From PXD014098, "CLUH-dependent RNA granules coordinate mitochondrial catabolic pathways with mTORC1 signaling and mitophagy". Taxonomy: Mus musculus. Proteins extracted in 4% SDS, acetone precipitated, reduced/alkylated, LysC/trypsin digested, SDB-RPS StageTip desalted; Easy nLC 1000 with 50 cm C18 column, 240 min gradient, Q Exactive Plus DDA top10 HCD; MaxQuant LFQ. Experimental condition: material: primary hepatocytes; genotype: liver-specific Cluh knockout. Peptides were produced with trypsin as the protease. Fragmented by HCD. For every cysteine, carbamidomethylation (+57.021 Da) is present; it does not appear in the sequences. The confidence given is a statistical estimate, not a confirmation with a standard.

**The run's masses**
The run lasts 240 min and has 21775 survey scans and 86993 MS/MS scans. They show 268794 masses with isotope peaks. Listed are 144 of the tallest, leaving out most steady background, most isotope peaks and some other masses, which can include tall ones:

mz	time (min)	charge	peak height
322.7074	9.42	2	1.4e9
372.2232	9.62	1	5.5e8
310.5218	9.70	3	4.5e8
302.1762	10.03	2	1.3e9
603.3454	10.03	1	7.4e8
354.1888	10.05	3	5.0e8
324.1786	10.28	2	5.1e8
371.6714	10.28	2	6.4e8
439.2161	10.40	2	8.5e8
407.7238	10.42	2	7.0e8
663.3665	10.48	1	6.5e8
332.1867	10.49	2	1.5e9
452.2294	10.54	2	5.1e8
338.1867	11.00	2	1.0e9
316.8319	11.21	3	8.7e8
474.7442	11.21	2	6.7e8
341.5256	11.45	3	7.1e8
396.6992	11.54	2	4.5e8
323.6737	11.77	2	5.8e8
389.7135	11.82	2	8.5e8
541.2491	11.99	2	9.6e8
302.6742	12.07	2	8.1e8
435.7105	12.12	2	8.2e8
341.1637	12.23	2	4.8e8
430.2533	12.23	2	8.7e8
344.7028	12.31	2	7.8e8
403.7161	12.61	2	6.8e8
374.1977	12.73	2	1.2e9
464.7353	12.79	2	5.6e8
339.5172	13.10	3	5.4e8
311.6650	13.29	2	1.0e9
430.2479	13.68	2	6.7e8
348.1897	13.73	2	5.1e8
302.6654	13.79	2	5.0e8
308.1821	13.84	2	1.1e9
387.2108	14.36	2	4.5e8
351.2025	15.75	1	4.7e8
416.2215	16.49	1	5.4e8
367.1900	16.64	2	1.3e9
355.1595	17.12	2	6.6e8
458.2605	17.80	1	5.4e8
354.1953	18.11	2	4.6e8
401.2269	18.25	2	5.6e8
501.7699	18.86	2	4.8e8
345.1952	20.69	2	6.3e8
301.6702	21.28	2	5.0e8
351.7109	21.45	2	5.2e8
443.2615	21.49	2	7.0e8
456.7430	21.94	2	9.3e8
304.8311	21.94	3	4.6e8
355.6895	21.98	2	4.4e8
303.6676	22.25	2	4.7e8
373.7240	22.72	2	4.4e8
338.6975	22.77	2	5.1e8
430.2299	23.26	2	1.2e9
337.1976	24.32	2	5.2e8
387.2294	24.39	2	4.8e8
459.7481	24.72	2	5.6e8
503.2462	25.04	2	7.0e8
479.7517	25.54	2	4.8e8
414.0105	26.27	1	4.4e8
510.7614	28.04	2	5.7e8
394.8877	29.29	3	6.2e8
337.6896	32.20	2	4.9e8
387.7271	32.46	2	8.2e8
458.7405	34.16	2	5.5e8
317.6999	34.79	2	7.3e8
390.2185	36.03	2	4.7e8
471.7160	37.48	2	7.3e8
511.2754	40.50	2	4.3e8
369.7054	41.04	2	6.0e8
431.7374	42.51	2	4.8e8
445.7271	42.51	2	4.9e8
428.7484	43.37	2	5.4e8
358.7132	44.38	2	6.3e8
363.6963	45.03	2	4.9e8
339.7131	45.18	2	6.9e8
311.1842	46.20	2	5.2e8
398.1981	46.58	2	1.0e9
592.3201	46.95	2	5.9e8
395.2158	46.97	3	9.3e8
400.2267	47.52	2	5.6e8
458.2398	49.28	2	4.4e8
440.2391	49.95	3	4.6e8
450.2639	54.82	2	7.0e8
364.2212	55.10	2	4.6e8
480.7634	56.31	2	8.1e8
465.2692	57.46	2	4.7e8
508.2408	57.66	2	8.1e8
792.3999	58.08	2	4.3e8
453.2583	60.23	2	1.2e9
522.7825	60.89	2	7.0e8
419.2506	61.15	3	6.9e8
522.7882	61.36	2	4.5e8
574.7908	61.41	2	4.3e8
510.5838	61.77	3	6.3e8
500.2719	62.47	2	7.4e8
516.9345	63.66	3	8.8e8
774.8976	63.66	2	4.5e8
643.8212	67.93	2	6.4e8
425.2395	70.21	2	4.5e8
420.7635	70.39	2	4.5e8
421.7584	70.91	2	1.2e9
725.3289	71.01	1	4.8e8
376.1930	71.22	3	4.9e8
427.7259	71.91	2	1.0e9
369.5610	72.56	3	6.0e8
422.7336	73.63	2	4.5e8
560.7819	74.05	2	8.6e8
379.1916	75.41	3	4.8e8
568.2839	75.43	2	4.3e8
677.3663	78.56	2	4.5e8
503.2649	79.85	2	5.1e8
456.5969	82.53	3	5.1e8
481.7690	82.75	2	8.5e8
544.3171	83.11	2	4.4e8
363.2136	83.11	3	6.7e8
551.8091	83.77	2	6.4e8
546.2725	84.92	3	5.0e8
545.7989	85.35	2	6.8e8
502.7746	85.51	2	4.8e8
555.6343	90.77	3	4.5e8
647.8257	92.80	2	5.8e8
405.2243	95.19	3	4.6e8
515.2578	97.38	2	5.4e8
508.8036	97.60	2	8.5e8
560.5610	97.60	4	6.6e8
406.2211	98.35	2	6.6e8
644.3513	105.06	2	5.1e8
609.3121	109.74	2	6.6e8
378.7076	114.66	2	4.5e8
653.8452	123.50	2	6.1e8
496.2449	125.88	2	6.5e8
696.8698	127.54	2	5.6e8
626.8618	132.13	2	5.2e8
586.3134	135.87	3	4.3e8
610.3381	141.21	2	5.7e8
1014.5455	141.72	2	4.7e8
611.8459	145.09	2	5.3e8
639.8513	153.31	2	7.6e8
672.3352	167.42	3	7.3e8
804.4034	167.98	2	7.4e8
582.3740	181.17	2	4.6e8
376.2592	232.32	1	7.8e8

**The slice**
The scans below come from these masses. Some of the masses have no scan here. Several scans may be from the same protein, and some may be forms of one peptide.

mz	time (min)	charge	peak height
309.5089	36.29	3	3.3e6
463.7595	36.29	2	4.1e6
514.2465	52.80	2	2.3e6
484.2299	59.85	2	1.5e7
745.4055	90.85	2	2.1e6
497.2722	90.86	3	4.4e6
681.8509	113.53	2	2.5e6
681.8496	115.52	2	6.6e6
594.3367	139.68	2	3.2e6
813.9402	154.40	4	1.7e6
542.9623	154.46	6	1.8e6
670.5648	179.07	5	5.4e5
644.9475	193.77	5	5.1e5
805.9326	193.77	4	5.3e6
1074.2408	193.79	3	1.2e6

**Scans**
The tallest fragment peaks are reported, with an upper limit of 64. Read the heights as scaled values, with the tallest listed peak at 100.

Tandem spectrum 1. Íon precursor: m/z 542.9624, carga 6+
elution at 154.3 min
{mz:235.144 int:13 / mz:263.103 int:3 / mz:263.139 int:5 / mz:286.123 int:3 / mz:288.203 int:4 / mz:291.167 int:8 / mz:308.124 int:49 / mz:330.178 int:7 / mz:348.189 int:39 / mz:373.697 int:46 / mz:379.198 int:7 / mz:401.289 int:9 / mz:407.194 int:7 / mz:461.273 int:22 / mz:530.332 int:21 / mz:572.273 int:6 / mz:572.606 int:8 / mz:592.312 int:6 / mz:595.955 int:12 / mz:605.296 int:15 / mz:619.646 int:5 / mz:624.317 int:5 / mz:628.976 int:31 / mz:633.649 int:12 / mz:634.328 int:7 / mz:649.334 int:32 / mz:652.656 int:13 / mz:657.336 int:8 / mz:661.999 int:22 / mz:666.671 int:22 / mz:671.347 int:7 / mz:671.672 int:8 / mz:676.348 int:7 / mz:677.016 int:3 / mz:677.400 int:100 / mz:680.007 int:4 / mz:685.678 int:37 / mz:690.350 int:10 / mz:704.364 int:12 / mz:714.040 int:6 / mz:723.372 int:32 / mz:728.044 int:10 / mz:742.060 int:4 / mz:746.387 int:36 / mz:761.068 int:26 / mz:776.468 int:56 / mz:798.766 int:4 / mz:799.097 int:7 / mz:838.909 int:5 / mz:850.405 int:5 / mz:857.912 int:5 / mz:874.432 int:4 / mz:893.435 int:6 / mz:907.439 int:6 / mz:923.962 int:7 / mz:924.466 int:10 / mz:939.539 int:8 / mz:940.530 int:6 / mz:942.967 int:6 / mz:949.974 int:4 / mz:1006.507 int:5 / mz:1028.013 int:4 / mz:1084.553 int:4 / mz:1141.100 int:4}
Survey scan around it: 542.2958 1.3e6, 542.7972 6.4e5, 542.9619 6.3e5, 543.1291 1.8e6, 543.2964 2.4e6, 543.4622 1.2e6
Annotated peaks: 286.123 -> internal PGM | 291.167 -> y3 | 330.178 -> y4-H2O | 348.189 -> y4 | 373.697 -> y8^2+ | 461.273 -> y5 | 592.312 -> y6 | 649.334 -> y7 | 661.999 -> b18^3+ | 685.678 -> b19^3+ | 723.372 -> b20^3+ | 746.387 -> y8 | 761.068 -> b21^3+ | 798.766 -> b22^3+ | 799.097 -> b22^3+ M+1 | 923.962 -> b17^2+ | 924.466 -> b17^2+ M+1 | 1028.013 -> b19^2+ | 1084.553 -> b20^2+ | 1141.100 -> b21^2+
Assignment: VAVN[+0.9840]GVHLHYQRVGEGEHAILLLPGMLGSGK [low]; or VAVNGVHLHYQ[+0.9840]RVGEGEHAILLLPGMLGSGK [very low]
Positional isomers that this scan does not fully resolve.
From: Serine hydrolase BPHL (Bphl, Q8R164), if the peptide is right

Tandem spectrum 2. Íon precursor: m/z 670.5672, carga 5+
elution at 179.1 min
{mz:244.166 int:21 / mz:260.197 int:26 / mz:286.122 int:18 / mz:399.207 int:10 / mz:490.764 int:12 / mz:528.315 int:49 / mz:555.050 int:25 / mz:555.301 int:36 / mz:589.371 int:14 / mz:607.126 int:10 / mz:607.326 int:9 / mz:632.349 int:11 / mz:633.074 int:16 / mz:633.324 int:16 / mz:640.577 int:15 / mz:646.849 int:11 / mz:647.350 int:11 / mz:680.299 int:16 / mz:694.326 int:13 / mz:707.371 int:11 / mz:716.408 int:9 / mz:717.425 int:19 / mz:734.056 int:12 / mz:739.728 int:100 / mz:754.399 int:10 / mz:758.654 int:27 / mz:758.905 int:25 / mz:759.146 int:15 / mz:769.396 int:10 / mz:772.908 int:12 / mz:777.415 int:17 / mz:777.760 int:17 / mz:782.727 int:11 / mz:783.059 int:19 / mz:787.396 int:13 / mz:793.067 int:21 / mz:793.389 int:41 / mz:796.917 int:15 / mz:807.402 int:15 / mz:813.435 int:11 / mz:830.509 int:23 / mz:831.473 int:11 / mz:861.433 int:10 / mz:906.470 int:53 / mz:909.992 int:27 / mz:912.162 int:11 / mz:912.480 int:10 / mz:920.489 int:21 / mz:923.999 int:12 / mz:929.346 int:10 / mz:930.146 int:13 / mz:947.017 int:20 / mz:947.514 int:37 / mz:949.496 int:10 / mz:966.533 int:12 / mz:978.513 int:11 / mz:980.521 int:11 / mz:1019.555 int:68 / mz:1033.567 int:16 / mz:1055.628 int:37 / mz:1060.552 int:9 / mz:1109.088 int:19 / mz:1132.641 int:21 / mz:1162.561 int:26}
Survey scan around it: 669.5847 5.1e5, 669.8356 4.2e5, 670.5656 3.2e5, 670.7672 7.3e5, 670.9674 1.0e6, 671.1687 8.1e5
Annotated peaks: 286.122 -> internal PGM | 399.207 -> internal LPGM | 528.315 -> y9^2+ | 589.371 -> y5 | 680.299 -> b7 | 707.371 -> y20^3+ | 717.425 -> y6 | 739.728 -> y21^3+ | 777.415 -> y22^3+ | 793.389 -> b8 | 830.509 -> y7 | 906.470 -> b9 | 909.992 -> y17^2+ | 966.533 -> y18^2+ | 1019.555 -> b10 | 1055.628 -> y9 | 1060.552 -> y20^2+ | 1109.088 -> y21^2+ | 1132.641 -> b11
Assignment: VGEGEHAILLLPGMLGSGKTDFAPQLQSLNKK [high]
From: Serine hydrolase BPHL (Bphl, Q8R164)

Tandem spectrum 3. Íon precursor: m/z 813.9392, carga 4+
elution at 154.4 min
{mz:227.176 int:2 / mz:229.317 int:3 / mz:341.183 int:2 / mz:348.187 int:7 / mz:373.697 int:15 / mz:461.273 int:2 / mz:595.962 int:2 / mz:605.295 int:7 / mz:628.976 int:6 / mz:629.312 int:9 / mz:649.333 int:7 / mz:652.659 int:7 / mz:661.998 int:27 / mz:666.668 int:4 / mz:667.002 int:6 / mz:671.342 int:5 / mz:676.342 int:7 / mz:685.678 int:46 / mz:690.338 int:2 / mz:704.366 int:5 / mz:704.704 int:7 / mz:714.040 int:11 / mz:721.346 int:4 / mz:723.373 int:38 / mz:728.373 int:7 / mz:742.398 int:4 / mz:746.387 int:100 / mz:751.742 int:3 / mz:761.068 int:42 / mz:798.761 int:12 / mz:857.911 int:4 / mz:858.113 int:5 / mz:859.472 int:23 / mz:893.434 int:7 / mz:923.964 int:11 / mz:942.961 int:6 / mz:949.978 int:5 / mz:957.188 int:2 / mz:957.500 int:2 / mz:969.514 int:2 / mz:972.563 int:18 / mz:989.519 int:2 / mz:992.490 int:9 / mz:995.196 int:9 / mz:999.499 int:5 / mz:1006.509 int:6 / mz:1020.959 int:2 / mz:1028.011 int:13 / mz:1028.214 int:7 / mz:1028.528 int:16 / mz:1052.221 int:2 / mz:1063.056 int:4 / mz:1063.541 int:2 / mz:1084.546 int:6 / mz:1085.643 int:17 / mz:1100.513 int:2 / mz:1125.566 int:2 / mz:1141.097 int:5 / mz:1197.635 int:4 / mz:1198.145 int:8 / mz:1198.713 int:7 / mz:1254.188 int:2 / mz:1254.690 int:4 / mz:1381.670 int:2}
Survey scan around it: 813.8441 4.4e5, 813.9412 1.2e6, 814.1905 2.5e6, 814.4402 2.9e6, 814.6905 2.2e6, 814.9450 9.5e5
Annotated peaks: 227.176 -> internal IL | 348.187 -> y4 | 373.697 -> y8^2+ | 461.273 -> y5 | 649.333 -> y7 | 661.998 -> b18^3+ | 685.678 -> b19^3+ | 723.373 -> b20^3+ | 728.373 -> y8-H2O | 746.387 -> y8 | 761.068 -> b21^3+ | 798.761 -> b22^3+ | 859.472 -> y9 | 923.964 -> b17^2+ | 972.563 -> y10 | 992.490 -> b18^2+ | 995.196 -> y28^3+ | 1028.011 -> b19^2+ | 1028.214 -> y29^3+ | 1084.546 -> b20^2+ | 1085.643 -> y11 | 1141.097 -> b21^2+ | 1197.635 -> b22^2+ | 1198.145 -> b22^2+ M+1 | 1198.713 -> y12 | 1254.188 -> b23^2+ | 1254.690 -> b23^2+ M+1
Assignment: VAVN[+0.9840]GVHLHYQRVGEGEHAILLLPGMLGSGK [low]; or VAVNGVHLHYQ[+0.9840]RVGEGEHAILLLPGMLGSGK [very low]
Positional isomers that this scan does not fully resolve.
From: Serine hydrolase BPHL (Bphl, Q8R164), if the peptide is right

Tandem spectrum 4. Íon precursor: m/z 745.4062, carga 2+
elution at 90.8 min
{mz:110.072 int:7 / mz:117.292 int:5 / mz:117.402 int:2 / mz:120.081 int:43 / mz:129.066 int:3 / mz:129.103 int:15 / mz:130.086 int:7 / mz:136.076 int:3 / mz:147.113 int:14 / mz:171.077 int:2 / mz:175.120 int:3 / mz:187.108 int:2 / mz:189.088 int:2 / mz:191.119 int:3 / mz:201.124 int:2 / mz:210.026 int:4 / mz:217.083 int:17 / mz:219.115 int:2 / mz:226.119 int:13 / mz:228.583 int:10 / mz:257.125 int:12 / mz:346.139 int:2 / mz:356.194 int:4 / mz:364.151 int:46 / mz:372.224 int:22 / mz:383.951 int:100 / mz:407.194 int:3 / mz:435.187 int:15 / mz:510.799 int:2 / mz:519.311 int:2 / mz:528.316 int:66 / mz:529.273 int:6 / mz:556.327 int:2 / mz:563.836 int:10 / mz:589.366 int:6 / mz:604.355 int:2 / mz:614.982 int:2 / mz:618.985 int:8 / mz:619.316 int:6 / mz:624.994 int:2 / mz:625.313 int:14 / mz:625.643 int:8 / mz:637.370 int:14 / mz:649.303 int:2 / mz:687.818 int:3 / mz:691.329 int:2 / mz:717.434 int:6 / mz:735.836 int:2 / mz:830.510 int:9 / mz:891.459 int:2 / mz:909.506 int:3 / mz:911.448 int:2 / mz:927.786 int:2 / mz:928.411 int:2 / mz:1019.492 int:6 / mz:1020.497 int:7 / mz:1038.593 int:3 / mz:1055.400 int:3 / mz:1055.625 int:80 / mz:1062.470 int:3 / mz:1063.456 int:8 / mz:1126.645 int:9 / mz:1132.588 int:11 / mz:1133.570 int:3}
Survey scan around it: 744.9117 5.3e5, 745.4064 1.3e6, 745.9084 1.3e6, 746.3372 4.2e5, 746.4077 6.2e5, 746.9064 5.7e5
Compared with scan 2, this peptide measures about 1859.00 Da lighter. Recurring here: scan 2's y5, y6, y7, y9 and y9^2+.
Annotated peaks: 120.081 -> imm(F) | 129.103 -> y1-H2O | 130.086 -> y1-NH3 | 147.113 -> y1 | 189.088 -> a2 | 191.119 -> internal FA-CO | 201.124 -> internal SL | 217.083 -> b2 | 219.115 -> internal FA | 226.119 -> internal PQ | 346.139 -> b3-H2O | 364.151 -> b3 | 372.224 -> y3-NH3 | 407.194 -> a4 | 435.187 -> b4 | 519.311 -> y9-H2O^2+ | 528.316 -> y9^2+ | 563.836 -> y10^2+ | 589.366 -> y5 | 637.370 -> y11^2+ | 717.434 -> y6 | 830.510 -> y7 | 1038.593 -> y9-NH3 | 1055.625 -> y9
Assignment: TDFAPQLQSLNKK [very high]
From: Serine hydrolase BPHL (Bphl, Q8R164)

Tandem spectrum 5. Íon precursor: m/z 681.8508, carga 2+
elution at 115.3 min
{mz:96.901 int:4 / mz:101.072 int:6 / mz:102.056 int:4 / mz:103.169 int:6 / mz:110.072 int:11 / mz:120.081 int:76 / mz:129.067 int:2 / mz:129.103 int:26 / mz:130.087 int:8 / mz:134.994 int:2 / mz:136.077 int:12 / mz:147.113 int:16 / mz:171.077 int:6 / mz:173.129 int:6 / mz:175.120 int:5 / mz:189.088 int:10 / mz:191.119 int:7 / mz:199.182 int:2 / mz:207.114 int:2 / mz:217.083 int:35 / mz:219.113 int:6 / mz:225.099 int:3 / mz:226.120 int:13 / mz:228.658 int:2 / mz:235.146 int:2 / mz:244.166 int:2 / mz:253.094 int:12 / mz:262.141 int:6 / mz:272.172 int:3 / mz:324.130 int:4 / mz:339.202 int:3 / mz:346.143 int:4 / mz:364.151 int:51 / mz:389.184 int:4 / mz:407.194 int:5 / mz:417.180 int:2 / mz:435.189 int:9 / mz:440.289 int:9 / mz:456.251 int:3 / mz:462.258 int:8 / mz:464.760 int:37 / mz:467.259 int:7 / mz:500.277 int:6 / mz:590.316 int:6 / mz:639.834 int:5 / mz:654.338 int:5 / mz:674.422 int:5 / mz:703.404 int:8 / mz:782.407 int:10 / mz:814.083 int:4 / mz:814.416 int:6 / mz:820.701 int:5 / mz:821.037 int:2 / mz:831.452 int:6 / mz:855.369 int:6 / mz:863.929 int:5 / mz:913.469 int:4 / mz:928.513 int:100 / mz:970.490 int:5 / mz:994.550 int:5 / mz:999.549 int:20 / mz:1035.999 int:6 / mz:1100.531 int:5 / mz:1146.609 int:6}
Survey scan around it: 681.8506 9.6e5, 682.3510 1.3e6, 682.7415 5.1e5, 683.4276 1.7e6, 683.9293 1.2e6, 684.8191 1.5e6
Relative to scan 4, the neutral mass is about 127.11 Da lighter. Recurring here: scan 4's b2, b3, b4 and y1. Moved by the same mass, divided by the ion's charge: that scan's y5 to 462.258 (y4 here), y6 to 590.316 (y5 here), y7 to 703.404 (y6 here), y9 to 928.513 (y8 here), y9^2+ to 464.760 (y8^2+ here).
Annotated peaks: 101.072 -> imm(Q) | 120.081 -> imm(F) | 129.103 -> y1-H2O | 130.087 -> y1-NH3 | 147.113 -> y1 | 189.088 -> a2 | 191.119 -> internal FA-CO | 217.083 -> b2 | 219.113 -> internal FA | 226.120 -> internal PQ | 262.141 -> y2 | 339.202 -> internal PQL | 346.143 -> b3-H2O | 364.151 -> b3 | 407.194 -> a4 | 417.180 -> b4-H2O | 435.189 -> b4 | 456.251 -> y8-NH3^2+ | 462.258 -> y4 | 464.760 -> y8^2+ | 467.259 -> internal PQLQ | 500.277 -> y9^2+ | 590.316 -> y5 | 703.404 -> y6 | 831.452 -> y7 | 928.513 -> y8 | 999.549 -> y9 | 1146.609 -> y10
Assignment: TDFAPQLQSLN[+0.9840]K [very high]
From: Serine hydrolase BPHL (Bphl, Q8R164)

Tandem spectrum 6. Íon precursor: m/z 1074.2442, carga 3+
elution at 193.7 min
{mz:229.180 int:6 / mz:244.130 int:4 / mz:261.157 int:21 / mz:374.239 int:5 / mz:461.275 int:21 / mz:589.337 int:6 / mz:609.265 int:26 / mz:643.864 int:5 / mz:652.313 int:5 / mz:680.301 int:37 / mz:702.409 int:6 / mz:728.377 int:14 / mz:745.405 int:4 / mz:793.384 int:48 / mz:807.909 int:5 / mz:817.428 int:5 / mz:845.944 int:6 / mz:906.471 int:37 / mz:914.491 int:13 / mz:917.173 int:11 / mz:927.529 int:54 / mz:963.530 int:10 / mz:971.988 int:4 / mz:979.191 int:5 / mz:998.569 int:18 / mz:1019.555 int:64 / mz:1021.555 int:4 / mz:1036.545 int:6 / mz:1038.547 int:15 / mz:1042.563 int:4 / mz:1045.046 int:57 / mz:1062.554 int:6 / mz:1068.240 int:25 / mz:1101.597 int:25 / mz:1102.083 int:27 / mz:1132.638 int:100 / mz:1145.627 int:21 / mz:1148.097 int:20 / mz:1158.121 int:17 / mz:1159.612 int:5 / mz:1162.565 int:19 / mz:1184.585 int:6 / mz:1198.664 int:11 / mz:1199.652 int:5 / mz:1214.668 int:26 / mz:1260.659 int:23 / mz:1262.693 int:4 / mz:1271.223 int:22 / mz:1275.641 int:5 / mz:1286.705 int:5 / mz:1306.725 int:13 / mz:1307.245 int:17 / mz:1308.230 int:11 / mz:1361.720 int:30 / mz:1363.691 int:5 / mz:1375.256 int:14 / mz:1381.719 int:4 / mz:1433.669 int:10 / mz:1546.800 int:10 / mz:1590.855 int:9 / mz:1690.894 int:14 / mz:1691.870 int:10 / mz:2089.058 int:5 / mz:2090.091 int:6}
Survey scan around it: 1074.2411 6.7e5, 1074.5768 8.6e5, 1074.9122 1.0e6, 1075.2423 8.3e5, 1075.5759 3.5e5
Against scan 2, the neutral mass is about 128.09 Da lighter. Shared peaks include scan 2's b7, b8, b9, b10 and b11. Shifted by that mass, divided by the ion's charge: scan 2's y5 to 461.275 (y4 here), y6 to 589.337 (y5 here), y7 to 702.409 (y6 here), y9 to 927.529 (y8 here), y17^2+ to 845.944 (y16^2+ here).
Annotated peaks: 244.130 -> y2-NH3 | 261.157 -> y2 | 374.239 -> y3 | 461.275 -> y4 | 589.337 -> y5 | 609.265 -> b6 | 643.864 -> b13^2+ | 680.301 -> b7 | 702.409 -> y6 | 745.405 -> y13^2+ | 793.384 -> b8 | 817.428 -> y15^2+ | 845.944 -> y16^2+ | 906.471 -> b9 | 927.529 -> y8 | 979.191 -> y28^3+ | 998.569 -> y9 | 1019.555 -> b10 | 1036.545 -> y20-NH3^2+ | 1038.547 -> b21^2+ | 1045.046 -> y20^2+ | 1068.240 -> precursor-H2O^3+ | 1101.597 -> y21^2+ | 1132.638 -> b11 | 1145.627 -> y10 | 1158.121 -> y22^2+ | 1214.668 -> y23^2+ | 1260.659 -> y11 | 1262.693 -> y24-NH3^2+ | 1271.223 -> y24^2+ | 1286.705 -> b13 | 1306.725 -> y25^2+ | 1361.720 -> y12 | 1375.256 -> y26^2+ | 1546.800 -> y14 | 1690.894 -> y16 | 2089.058 -> y20
Assignment: VGEGEHAILLLPGMLGSGKTDFAPQLQSLNK [very high]
From: Serine hydrolase BPHL (Bphl, Q8R164)

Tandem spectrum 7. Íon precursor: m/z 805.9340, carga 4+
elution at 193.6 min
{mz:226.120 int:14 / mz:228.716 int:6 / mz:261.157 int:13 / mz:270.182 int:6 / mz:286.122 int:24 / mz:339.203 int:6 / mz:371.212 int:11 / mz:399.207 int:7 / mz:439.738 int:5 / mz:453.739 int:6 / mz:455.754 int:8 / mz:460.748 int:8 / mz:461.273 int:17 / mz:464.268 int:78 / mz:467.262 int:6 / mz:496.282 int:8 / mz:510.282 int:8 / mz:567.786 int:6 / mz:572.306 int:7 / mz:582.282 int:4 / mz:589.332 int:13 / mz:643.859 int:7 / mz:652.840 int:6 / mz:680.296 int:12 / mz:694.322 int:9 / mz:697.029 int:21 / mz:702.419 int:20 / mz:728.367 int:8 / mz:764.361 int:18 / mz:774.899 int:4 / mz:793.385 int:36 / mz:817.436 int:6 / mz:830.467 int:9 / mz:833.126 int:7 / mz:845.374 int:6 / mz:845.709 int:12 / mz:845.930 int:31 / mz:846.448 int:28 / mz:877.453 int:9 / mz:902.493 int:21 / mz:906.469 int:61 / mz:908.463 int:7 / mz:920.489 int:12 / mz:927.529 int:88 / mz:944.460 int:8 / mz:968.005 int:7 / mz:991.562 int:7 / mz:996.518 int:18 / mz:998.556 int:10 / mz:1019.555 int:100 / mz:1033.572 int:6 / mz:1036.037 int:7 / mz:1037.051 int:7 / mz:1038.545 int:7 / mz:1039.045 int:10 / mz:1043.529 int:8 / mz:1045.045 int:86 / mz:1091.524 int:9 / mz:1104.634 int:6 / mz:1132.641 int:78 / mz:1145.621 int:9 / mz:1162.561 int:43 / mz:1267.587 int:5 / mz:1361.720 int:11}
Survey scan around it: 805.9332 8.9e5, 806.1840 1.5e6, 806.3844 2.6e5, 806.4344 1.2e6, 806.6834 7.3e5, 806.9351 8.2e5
Same neutral mass as scan 6, in a different charge state and at about the same time. The peaks in common include scan 6's y5, y6, y8, y9, y10, y12, y15^2+ and y20^2+.
Annotated peaks: 226.120 -> internal PQ | 261.157 -> y2 | 286.122 -> internal PGM | 339.203 -> internal PQL | 399.207 -> internal LPGM | 453.739 -> b9^2+ | 455.754 -> y8-NH3^2+ | 461.273 -> y4 | 464.268 -> y8^2+ | 467.262 -> internal PQLQ | 510.282 -> b10^2+ | 572.306 -> y5-NH3 | 589.332 -> y5 | 643.859 -> b13^2+ | 680.296 -> b7 | 697.029 -> y20^3+ | 702.419 -> y6 | 793.385 -> b8 | 817.436 -> y15^2+ | 830.467 -> y7 | 902.493 -> y17^2+ | 906.469 -> b9 | 927.529 -> y8 | 968.005 -> y18^2+ | 991.562 -> a10 | 996.518 -> y19^2+ | 998.556 -> y9 | 1019.555 -> b10 | 1036.037 -> y20-H2O^2+ | 1038.545 -> b21^2+ | 1039.045 -> b21^2+ M+1 | 1045.045 -> y20^2+ | 1132.641 -> b11 | 1145.621 -> y10 | 1361.720 -> y12
Assignment: VGEGEHAILLLPGMLGSGKTDFAPQLQSLNK [very high]
From: Serine hydrolase BPHL (Bphl, Q8R164)

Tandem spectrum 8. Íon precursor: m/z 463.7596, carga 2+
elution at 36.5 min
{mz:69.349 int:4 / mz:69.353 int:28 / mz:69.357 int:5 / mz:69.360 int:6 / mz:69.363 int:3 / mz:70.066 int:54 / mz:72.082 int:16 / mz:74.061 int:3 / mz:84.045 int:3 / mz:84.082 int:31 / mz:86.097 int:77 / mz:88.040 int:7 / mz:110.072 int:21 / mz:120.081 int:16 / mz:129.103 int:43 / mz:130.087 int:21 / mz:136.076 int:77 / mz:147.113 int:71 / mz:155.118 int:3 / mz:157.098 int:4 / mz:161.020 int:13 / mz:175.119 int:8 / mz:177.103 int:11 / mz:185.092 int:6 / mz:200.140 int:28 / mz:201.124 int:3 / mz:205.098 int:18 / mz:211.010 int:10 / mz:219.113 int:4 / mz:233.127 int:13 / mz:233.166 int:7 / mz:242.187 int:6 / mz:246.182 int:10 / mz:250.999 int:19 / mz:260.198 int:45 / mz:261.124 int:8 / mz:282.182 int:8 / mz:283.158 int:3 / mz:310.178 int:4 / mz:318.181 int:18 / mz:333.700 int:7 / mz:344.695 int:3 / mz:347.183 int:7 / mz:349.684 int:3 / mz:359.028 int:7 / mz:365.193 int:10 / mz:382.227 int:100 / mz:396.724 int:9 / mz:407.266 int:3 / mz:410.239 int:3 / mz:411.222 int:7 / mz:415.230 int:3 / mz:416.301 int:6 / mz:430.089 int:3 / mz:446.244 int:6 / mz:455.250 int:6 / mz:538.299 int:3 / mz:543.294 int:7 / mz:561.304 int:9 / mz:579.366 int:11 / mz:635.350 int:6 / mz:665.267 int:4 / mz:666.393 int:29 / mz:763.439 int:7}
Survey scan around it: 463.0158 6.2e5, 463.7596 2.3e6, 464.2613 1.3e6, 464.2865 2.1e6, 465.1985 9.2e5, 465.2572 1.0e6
Annotated peaks: 70.066 -> imm(P) | 84.082 -> imm(K-NH3) | 86.097 -> imm(L/I) | 129.103 -> y1-H2O | 130.087 -> y1-NH3 | 136.076 -> imm(Y) | 147.113 -> y1 | 157.098 -> internal PS-CO | 185.092 -> internal PS | 233.127 -> a2 | 261.124 -> b2 | 333.700 -> y5^2+ | 382.227 -> y6^2+ | 416.301 -> y3 | 455.250 -> precursor-NH3^2+ | 579.366 -> y4 | 666.393 -> y5 | 763.439 -> y6
Assignment: YPSYIRK [very high]
From: Serine hydrolase BPHL (Bphl, Q8R164)

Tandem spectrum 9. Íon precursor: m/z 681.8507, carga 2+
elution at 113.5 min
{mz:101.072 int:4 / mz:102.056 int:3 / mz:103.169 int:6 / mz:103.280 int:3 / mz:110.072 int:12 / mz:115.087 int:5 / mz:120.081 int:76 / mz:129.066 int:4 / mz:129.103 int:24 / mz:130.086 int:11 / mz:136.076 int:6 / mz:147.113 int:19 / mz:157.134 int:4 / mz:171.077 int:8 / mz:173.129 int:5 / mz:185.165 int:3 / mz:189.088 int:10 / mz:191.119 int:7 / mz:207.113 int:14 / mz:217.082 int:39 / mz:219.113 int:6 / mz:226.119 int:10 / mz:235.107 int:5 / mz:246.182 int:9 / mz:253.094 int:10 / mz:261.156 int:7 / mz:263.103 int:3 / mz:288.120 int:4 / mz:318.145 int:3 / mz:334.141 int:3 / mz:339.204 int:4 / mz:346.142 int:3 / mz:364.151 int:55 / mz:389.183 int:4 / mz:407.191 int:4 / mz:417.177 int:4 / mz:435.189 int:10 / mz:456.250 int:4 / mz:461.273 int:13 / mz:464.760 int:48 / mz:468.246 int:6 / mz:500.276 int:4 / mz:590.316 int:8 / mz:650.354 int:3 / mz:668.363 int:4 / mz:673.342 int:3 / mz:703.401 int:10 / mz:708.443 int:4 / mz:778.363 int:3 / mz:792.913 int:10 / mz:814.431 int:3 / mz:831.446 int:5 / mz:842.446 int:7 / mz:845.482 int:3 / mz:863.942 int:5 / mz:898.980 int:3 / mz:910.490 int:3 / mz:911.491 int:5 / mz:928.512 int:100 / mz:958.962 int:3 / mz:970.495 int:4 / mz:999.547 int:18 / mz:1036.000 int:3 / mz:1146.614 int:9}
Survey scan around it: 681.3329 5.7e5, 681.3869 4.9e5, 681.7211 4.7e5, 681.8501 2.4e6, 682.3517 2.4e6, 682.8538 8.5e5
Same precursor as scan 5, but 2 min earlier. A modification may sit on another residue here, which would move the fragments between the two sites. Shared peaks include scan 5's y1, y5, y6, y8, y8^2+, y9, y9^2+ and y10.
Annotated peaks: 101.072 -> imm(Q) | 120.081 -> imm(F) | 129.103 -> y1-H2O | 130.086 -> y1-NH3 | 147.113 -> y1 | 189.088 -> a2 | 191.119 -> internal FA-CO | 217.082 -> b2 | 219.113 -> internal FA | 226.119 -> internal PQ | 235.107 -> internal DF-CO | 261.156 -> y2 | 263.103 -> internal DF | 334.141 -> internal DFA | 339.204 -> internal PQL | 346.142 -> b3-H2O | 364.151 -> b3 | 407.191 -> a4 | 417.177 -> b4-H2O | 435.189 -> b4 | 456.250 -> y8-NH3^2+ | 461.273 -> y4 | 464.760 -> y8^2+ | 468.246 -> internal PQLQ[+0.9840] | 500.276 -> y9^2+ | 590.316 -> y5 | 668.363 -> internal PQLQ[+0.9840]SL | 673.342 -> precursor-NH3^2+ | 703.401 -> y6 | 814.431 -> y7-NH3 | 911.491 -> y8-NH3 | 928.512 -> y8 | 999.547 -> y9 | 1146.614 -> y10
Assignment: TDFAPQLQ[+0.9840]SLNK [very high]
From: Serine hydrolase BPHL (Bphl, Q8R164)

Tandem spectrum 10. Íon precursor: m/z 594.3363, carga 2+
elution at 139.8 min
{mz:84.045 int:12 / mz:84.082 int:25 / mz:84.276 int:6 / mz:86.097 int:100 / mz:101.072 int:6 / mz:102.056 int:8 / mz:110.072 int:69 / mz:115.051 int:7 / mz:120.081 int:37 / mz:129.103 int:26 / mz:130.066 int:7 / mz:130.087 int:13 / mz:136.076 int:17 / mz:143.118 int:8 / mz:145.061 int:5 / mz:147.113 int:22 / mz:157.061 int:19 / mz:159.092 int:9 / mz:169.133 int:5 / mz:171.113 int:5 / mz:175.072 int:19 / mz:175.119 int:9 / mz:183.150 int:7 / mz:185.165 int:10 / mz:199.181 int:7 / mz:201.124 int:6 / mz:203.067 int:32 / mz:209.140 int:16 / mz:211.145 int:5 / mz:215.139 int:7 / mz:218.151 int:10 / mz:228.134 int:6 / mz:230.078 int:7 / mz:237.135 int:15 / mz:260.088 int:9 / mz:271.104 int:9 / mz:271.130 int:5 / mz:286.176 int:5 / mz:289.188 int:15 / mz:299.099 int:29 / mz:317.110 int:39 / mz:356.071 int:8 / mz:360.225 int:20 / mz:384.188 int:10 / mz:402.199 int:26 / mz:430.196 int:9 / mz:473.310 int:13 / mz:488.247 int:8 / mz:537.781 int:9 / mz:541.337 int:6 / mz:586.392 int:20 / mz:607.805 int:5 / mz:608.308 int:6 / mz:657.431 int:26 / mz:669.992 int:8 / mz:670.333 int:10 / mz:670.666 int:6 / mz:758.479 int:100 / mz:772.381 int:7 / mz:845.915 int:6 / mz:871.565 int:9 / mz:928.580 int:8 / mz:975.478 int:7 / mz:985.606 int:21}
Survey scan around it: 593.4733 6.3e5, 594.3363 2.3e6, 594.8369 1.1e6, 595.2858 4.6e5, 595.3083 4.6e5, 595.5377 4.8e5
Annotated peaks: 84.082 -> imm(K-NH3) | 86.097 -> imm(L/I) | 115.051 -> internal GG | 129.103 -> y1-H2O | 130.087 -> y1-NH3 | 143.118 -> internal GI-CO | 147.113 -> y1 | 171.113 -> internal GI | 175.072 -> a2 | 201.124 -> y2-NH3 | 203.067 -> b2 | 215.139 -> internal IT | 218.151 -> y2 | 228.134 -> internal GGI | 230.078 -> internal DGG | 260.088 -> b3 | 286.176 -> internal ITA | 289.188 -> y3 | 299.099 -> b4-H2O | 317.110 -> b4 | 360.225 -> y4 | 402.199 -> a5 | 430.196 -> b5 | 473.310 -> y5 | 586.392 -> y6 | 657.431 -> y7 | 758.479 -> y8 | 871.565 -> y9 | 928.580 -> y10 | 985.606 -> y11
Assignment: SDGGITALIAAAK [very high]
From: Serine hydrolase BPHL (Bphl, Q8R164)

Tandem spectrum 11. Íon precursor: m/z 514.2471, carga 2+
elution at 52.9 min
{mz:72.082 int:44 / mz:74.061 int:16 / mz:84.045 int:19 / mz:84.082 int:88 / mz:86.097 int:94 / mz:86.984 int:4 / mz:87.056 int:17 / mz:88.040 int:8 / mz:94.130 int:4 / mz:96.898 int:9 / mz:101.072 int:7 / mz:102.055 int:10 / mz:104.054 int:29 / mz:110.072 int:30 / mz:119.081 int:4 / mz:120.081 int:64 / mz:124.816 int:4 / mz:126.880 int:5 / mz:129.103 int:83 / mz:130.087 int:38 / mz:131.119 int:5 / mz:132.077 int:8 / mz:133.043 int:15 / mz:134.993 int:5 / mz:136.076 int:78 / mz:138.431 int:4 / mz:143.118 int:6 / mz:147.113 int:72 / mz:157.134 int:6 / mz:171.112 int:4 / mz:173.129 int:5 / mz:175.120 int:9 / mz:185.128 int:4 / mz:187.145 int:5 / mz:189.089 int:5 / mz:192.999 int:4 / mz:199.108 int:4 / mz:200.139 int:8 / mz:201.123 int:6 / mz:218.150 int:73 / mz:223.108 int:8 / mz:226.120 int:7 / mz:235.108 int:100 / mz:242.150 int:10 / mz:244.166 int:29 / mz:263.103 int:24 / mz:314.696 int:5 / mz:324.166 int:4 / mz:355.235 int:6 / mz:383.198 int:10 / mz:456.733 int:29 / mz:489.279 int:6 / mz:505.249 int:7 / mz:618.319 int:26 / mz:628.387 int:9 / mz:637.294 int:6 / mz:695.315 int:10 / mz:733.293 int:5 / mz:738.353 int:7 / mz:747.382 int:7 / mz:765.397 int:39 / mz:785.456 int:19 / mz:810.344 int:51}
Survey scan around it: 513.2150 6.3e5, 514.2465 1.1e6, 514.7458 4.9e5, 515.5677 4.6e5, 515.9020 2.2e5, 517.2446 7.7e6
Annotated peaks: 84.045 -> imm(E-H2O) | 84.082 -> imm(K-NH3) | 88.040 -> a1 | 102.055 -> imm(E) | 120.081 -> imm(F) | 129.103 -> y1-H2O | 130.087 -> y1-NH3 | 147.113 -> y1 | 200.139 -> y2-H2O | 201.123 -> y2-NH3 | 218.150 -> y2 | 235.108 -> a2 | 263.103 -> b2 | 383.198 -> y6^2+ | 456.733 -> y7^2+ | 489.279 -> y4 | 618.319 -> y5 | 695.315 -> b5 | 747.382 -> y6-H2O | 765.397 -> y6 | 810.344 -> b6
Assignment: DFFERDAK [very high]
From: Serine hydrolase BPHL (Bphl, Q8R164)

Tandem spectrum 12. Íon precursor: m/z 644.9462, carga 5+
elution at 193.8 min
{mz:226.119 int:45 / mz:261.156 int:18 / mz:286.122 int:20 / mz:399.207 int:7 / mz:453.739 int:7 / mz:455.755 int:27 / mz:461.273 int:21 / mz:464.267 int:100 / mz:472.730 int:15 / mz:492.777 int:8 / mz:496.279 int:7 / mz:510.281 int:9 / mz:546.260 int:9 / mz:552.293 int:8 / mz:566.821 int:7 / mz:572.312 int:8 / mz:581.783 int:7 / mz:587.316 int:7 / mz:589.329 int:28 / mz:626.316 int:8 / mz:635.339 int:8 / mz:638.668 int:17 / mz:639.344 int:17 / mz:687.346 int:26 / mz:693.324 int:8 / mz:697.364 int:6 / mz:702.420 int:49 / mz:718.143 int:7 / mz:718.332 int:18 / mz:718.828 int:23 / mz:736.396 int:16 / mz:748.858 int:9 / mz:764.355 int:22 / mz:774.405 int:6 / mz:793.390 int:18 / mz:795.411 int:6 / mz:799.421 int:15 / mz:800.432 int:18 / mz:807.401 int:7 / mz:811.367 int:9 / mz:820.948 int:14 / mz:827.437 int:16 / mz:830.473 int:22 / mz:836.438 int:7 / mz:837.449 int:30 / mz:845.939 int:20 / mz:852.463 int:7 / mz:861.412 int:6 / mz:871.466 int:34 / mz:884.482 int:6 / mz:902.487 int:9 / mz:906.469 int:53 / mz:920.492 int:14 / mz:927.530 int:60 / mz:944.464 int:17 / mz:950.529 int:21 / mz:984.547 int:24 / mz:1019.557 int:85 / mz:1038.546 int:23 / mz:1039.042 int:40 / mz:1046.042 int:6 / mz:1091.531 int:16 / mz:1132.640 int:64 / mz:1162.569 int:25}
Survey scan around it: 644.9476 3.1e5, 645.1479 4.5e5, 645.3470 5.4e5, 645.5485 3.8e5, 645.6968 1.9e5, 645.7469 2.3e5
The same neutral mass as scan 7, at another charge and at about the same time. Recurring here: that scan's y2, y4, y5, y6, y7, y8, y8^2+ and y17^2+.
Annotated peaks: 226.119 -> internal PQ | 261.156 -> y2 | 286.122 -> internal PGM | 399.207 -> internal LPGM | 453.739 -> b9^2+ | 455.755 -> y8-NH3^2+ | 461.273 -> y4 | 464.267 -> y8^2+ | 510.281 -> b10^2+ | 566.821 -> b11^2+ | 572.312 -> y5-NH3 | 589.329 -> y5 | 702.420 -> y6 | 736.396 -> y13-H2O^2+ | 793.390 -> b8 | 830.473 -> y7 | 845.939 -> y16^2+ | 902.487 -> y17^2+ | 906.469 -> b9 | 927.530 -> y8 | 1019.557 -> b10 | 1038.546 -> b21^2+ | 1039.042 -> b21^2+ M+1 | 1132.640 -> b11
Assignment: VGEGEHAILLLPGMLGSGKTDFAPQLQSLNK [high]
From: Serine hydrolase BPHL (Bphl, Q8R164)

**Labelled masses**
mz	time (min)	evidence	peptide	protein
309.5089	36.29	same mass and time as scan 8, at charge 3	YPSYIRK	Bphl
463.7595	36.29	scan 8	YPSYIRK	Bphl
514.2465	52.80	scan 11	DFFERDAK	Bphl
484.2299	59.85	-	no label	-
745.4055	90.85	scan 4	TDFAPQLQSLNKK	Bphl
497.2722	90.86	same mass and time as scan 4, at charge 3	TDFAPQLQSLNKK	Bphl
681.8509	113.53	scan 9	TDFAPQLQ[+0.9840]SLNK	Bphl
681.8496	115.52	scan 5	TDFAPQLQSLN[+0.9840]K	Bphl
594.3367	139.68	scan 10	SDGGITALIAAAK	Bphl
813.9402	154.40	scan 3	VAVN[+0.9840]GVHLHYQRVGEGEHAILLLPGMLGSGK (uncertain)	Bphl, if the peptide is right
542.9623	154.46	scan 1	VAVN[+0.9840]GVHLHYQRVGEGEHAILLLPGMLGSGK (uncertain)	Bphl, if the peptide is right
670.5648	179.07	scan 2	VGEGEHAILLLPGMLGSGKTDFAPQLQSLNKK	Bphl
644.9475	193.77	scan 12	VGEGEHAILLLPGMLGSGKTDFAPQLQSLNK	Bphl
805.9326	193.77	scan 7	VGEGEHAILLLPGMLGSGKTDFAPQLQSLNK	Bphl
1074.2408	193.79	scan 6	VGEGEHAILLLPGMLGSGKTDFAPQLQSLNK	Bphl

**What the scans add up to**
- Scans 2, 4, 5, 6, 7, 8, 9, 10, 11 and 12: 7 peptides of Serine hydrolase BPHL (Bphl, Q8R164). These scans cover residues 56-87, 112-119 and 139-158 of its 291 residues. Scans 1 and 3 may belong here too.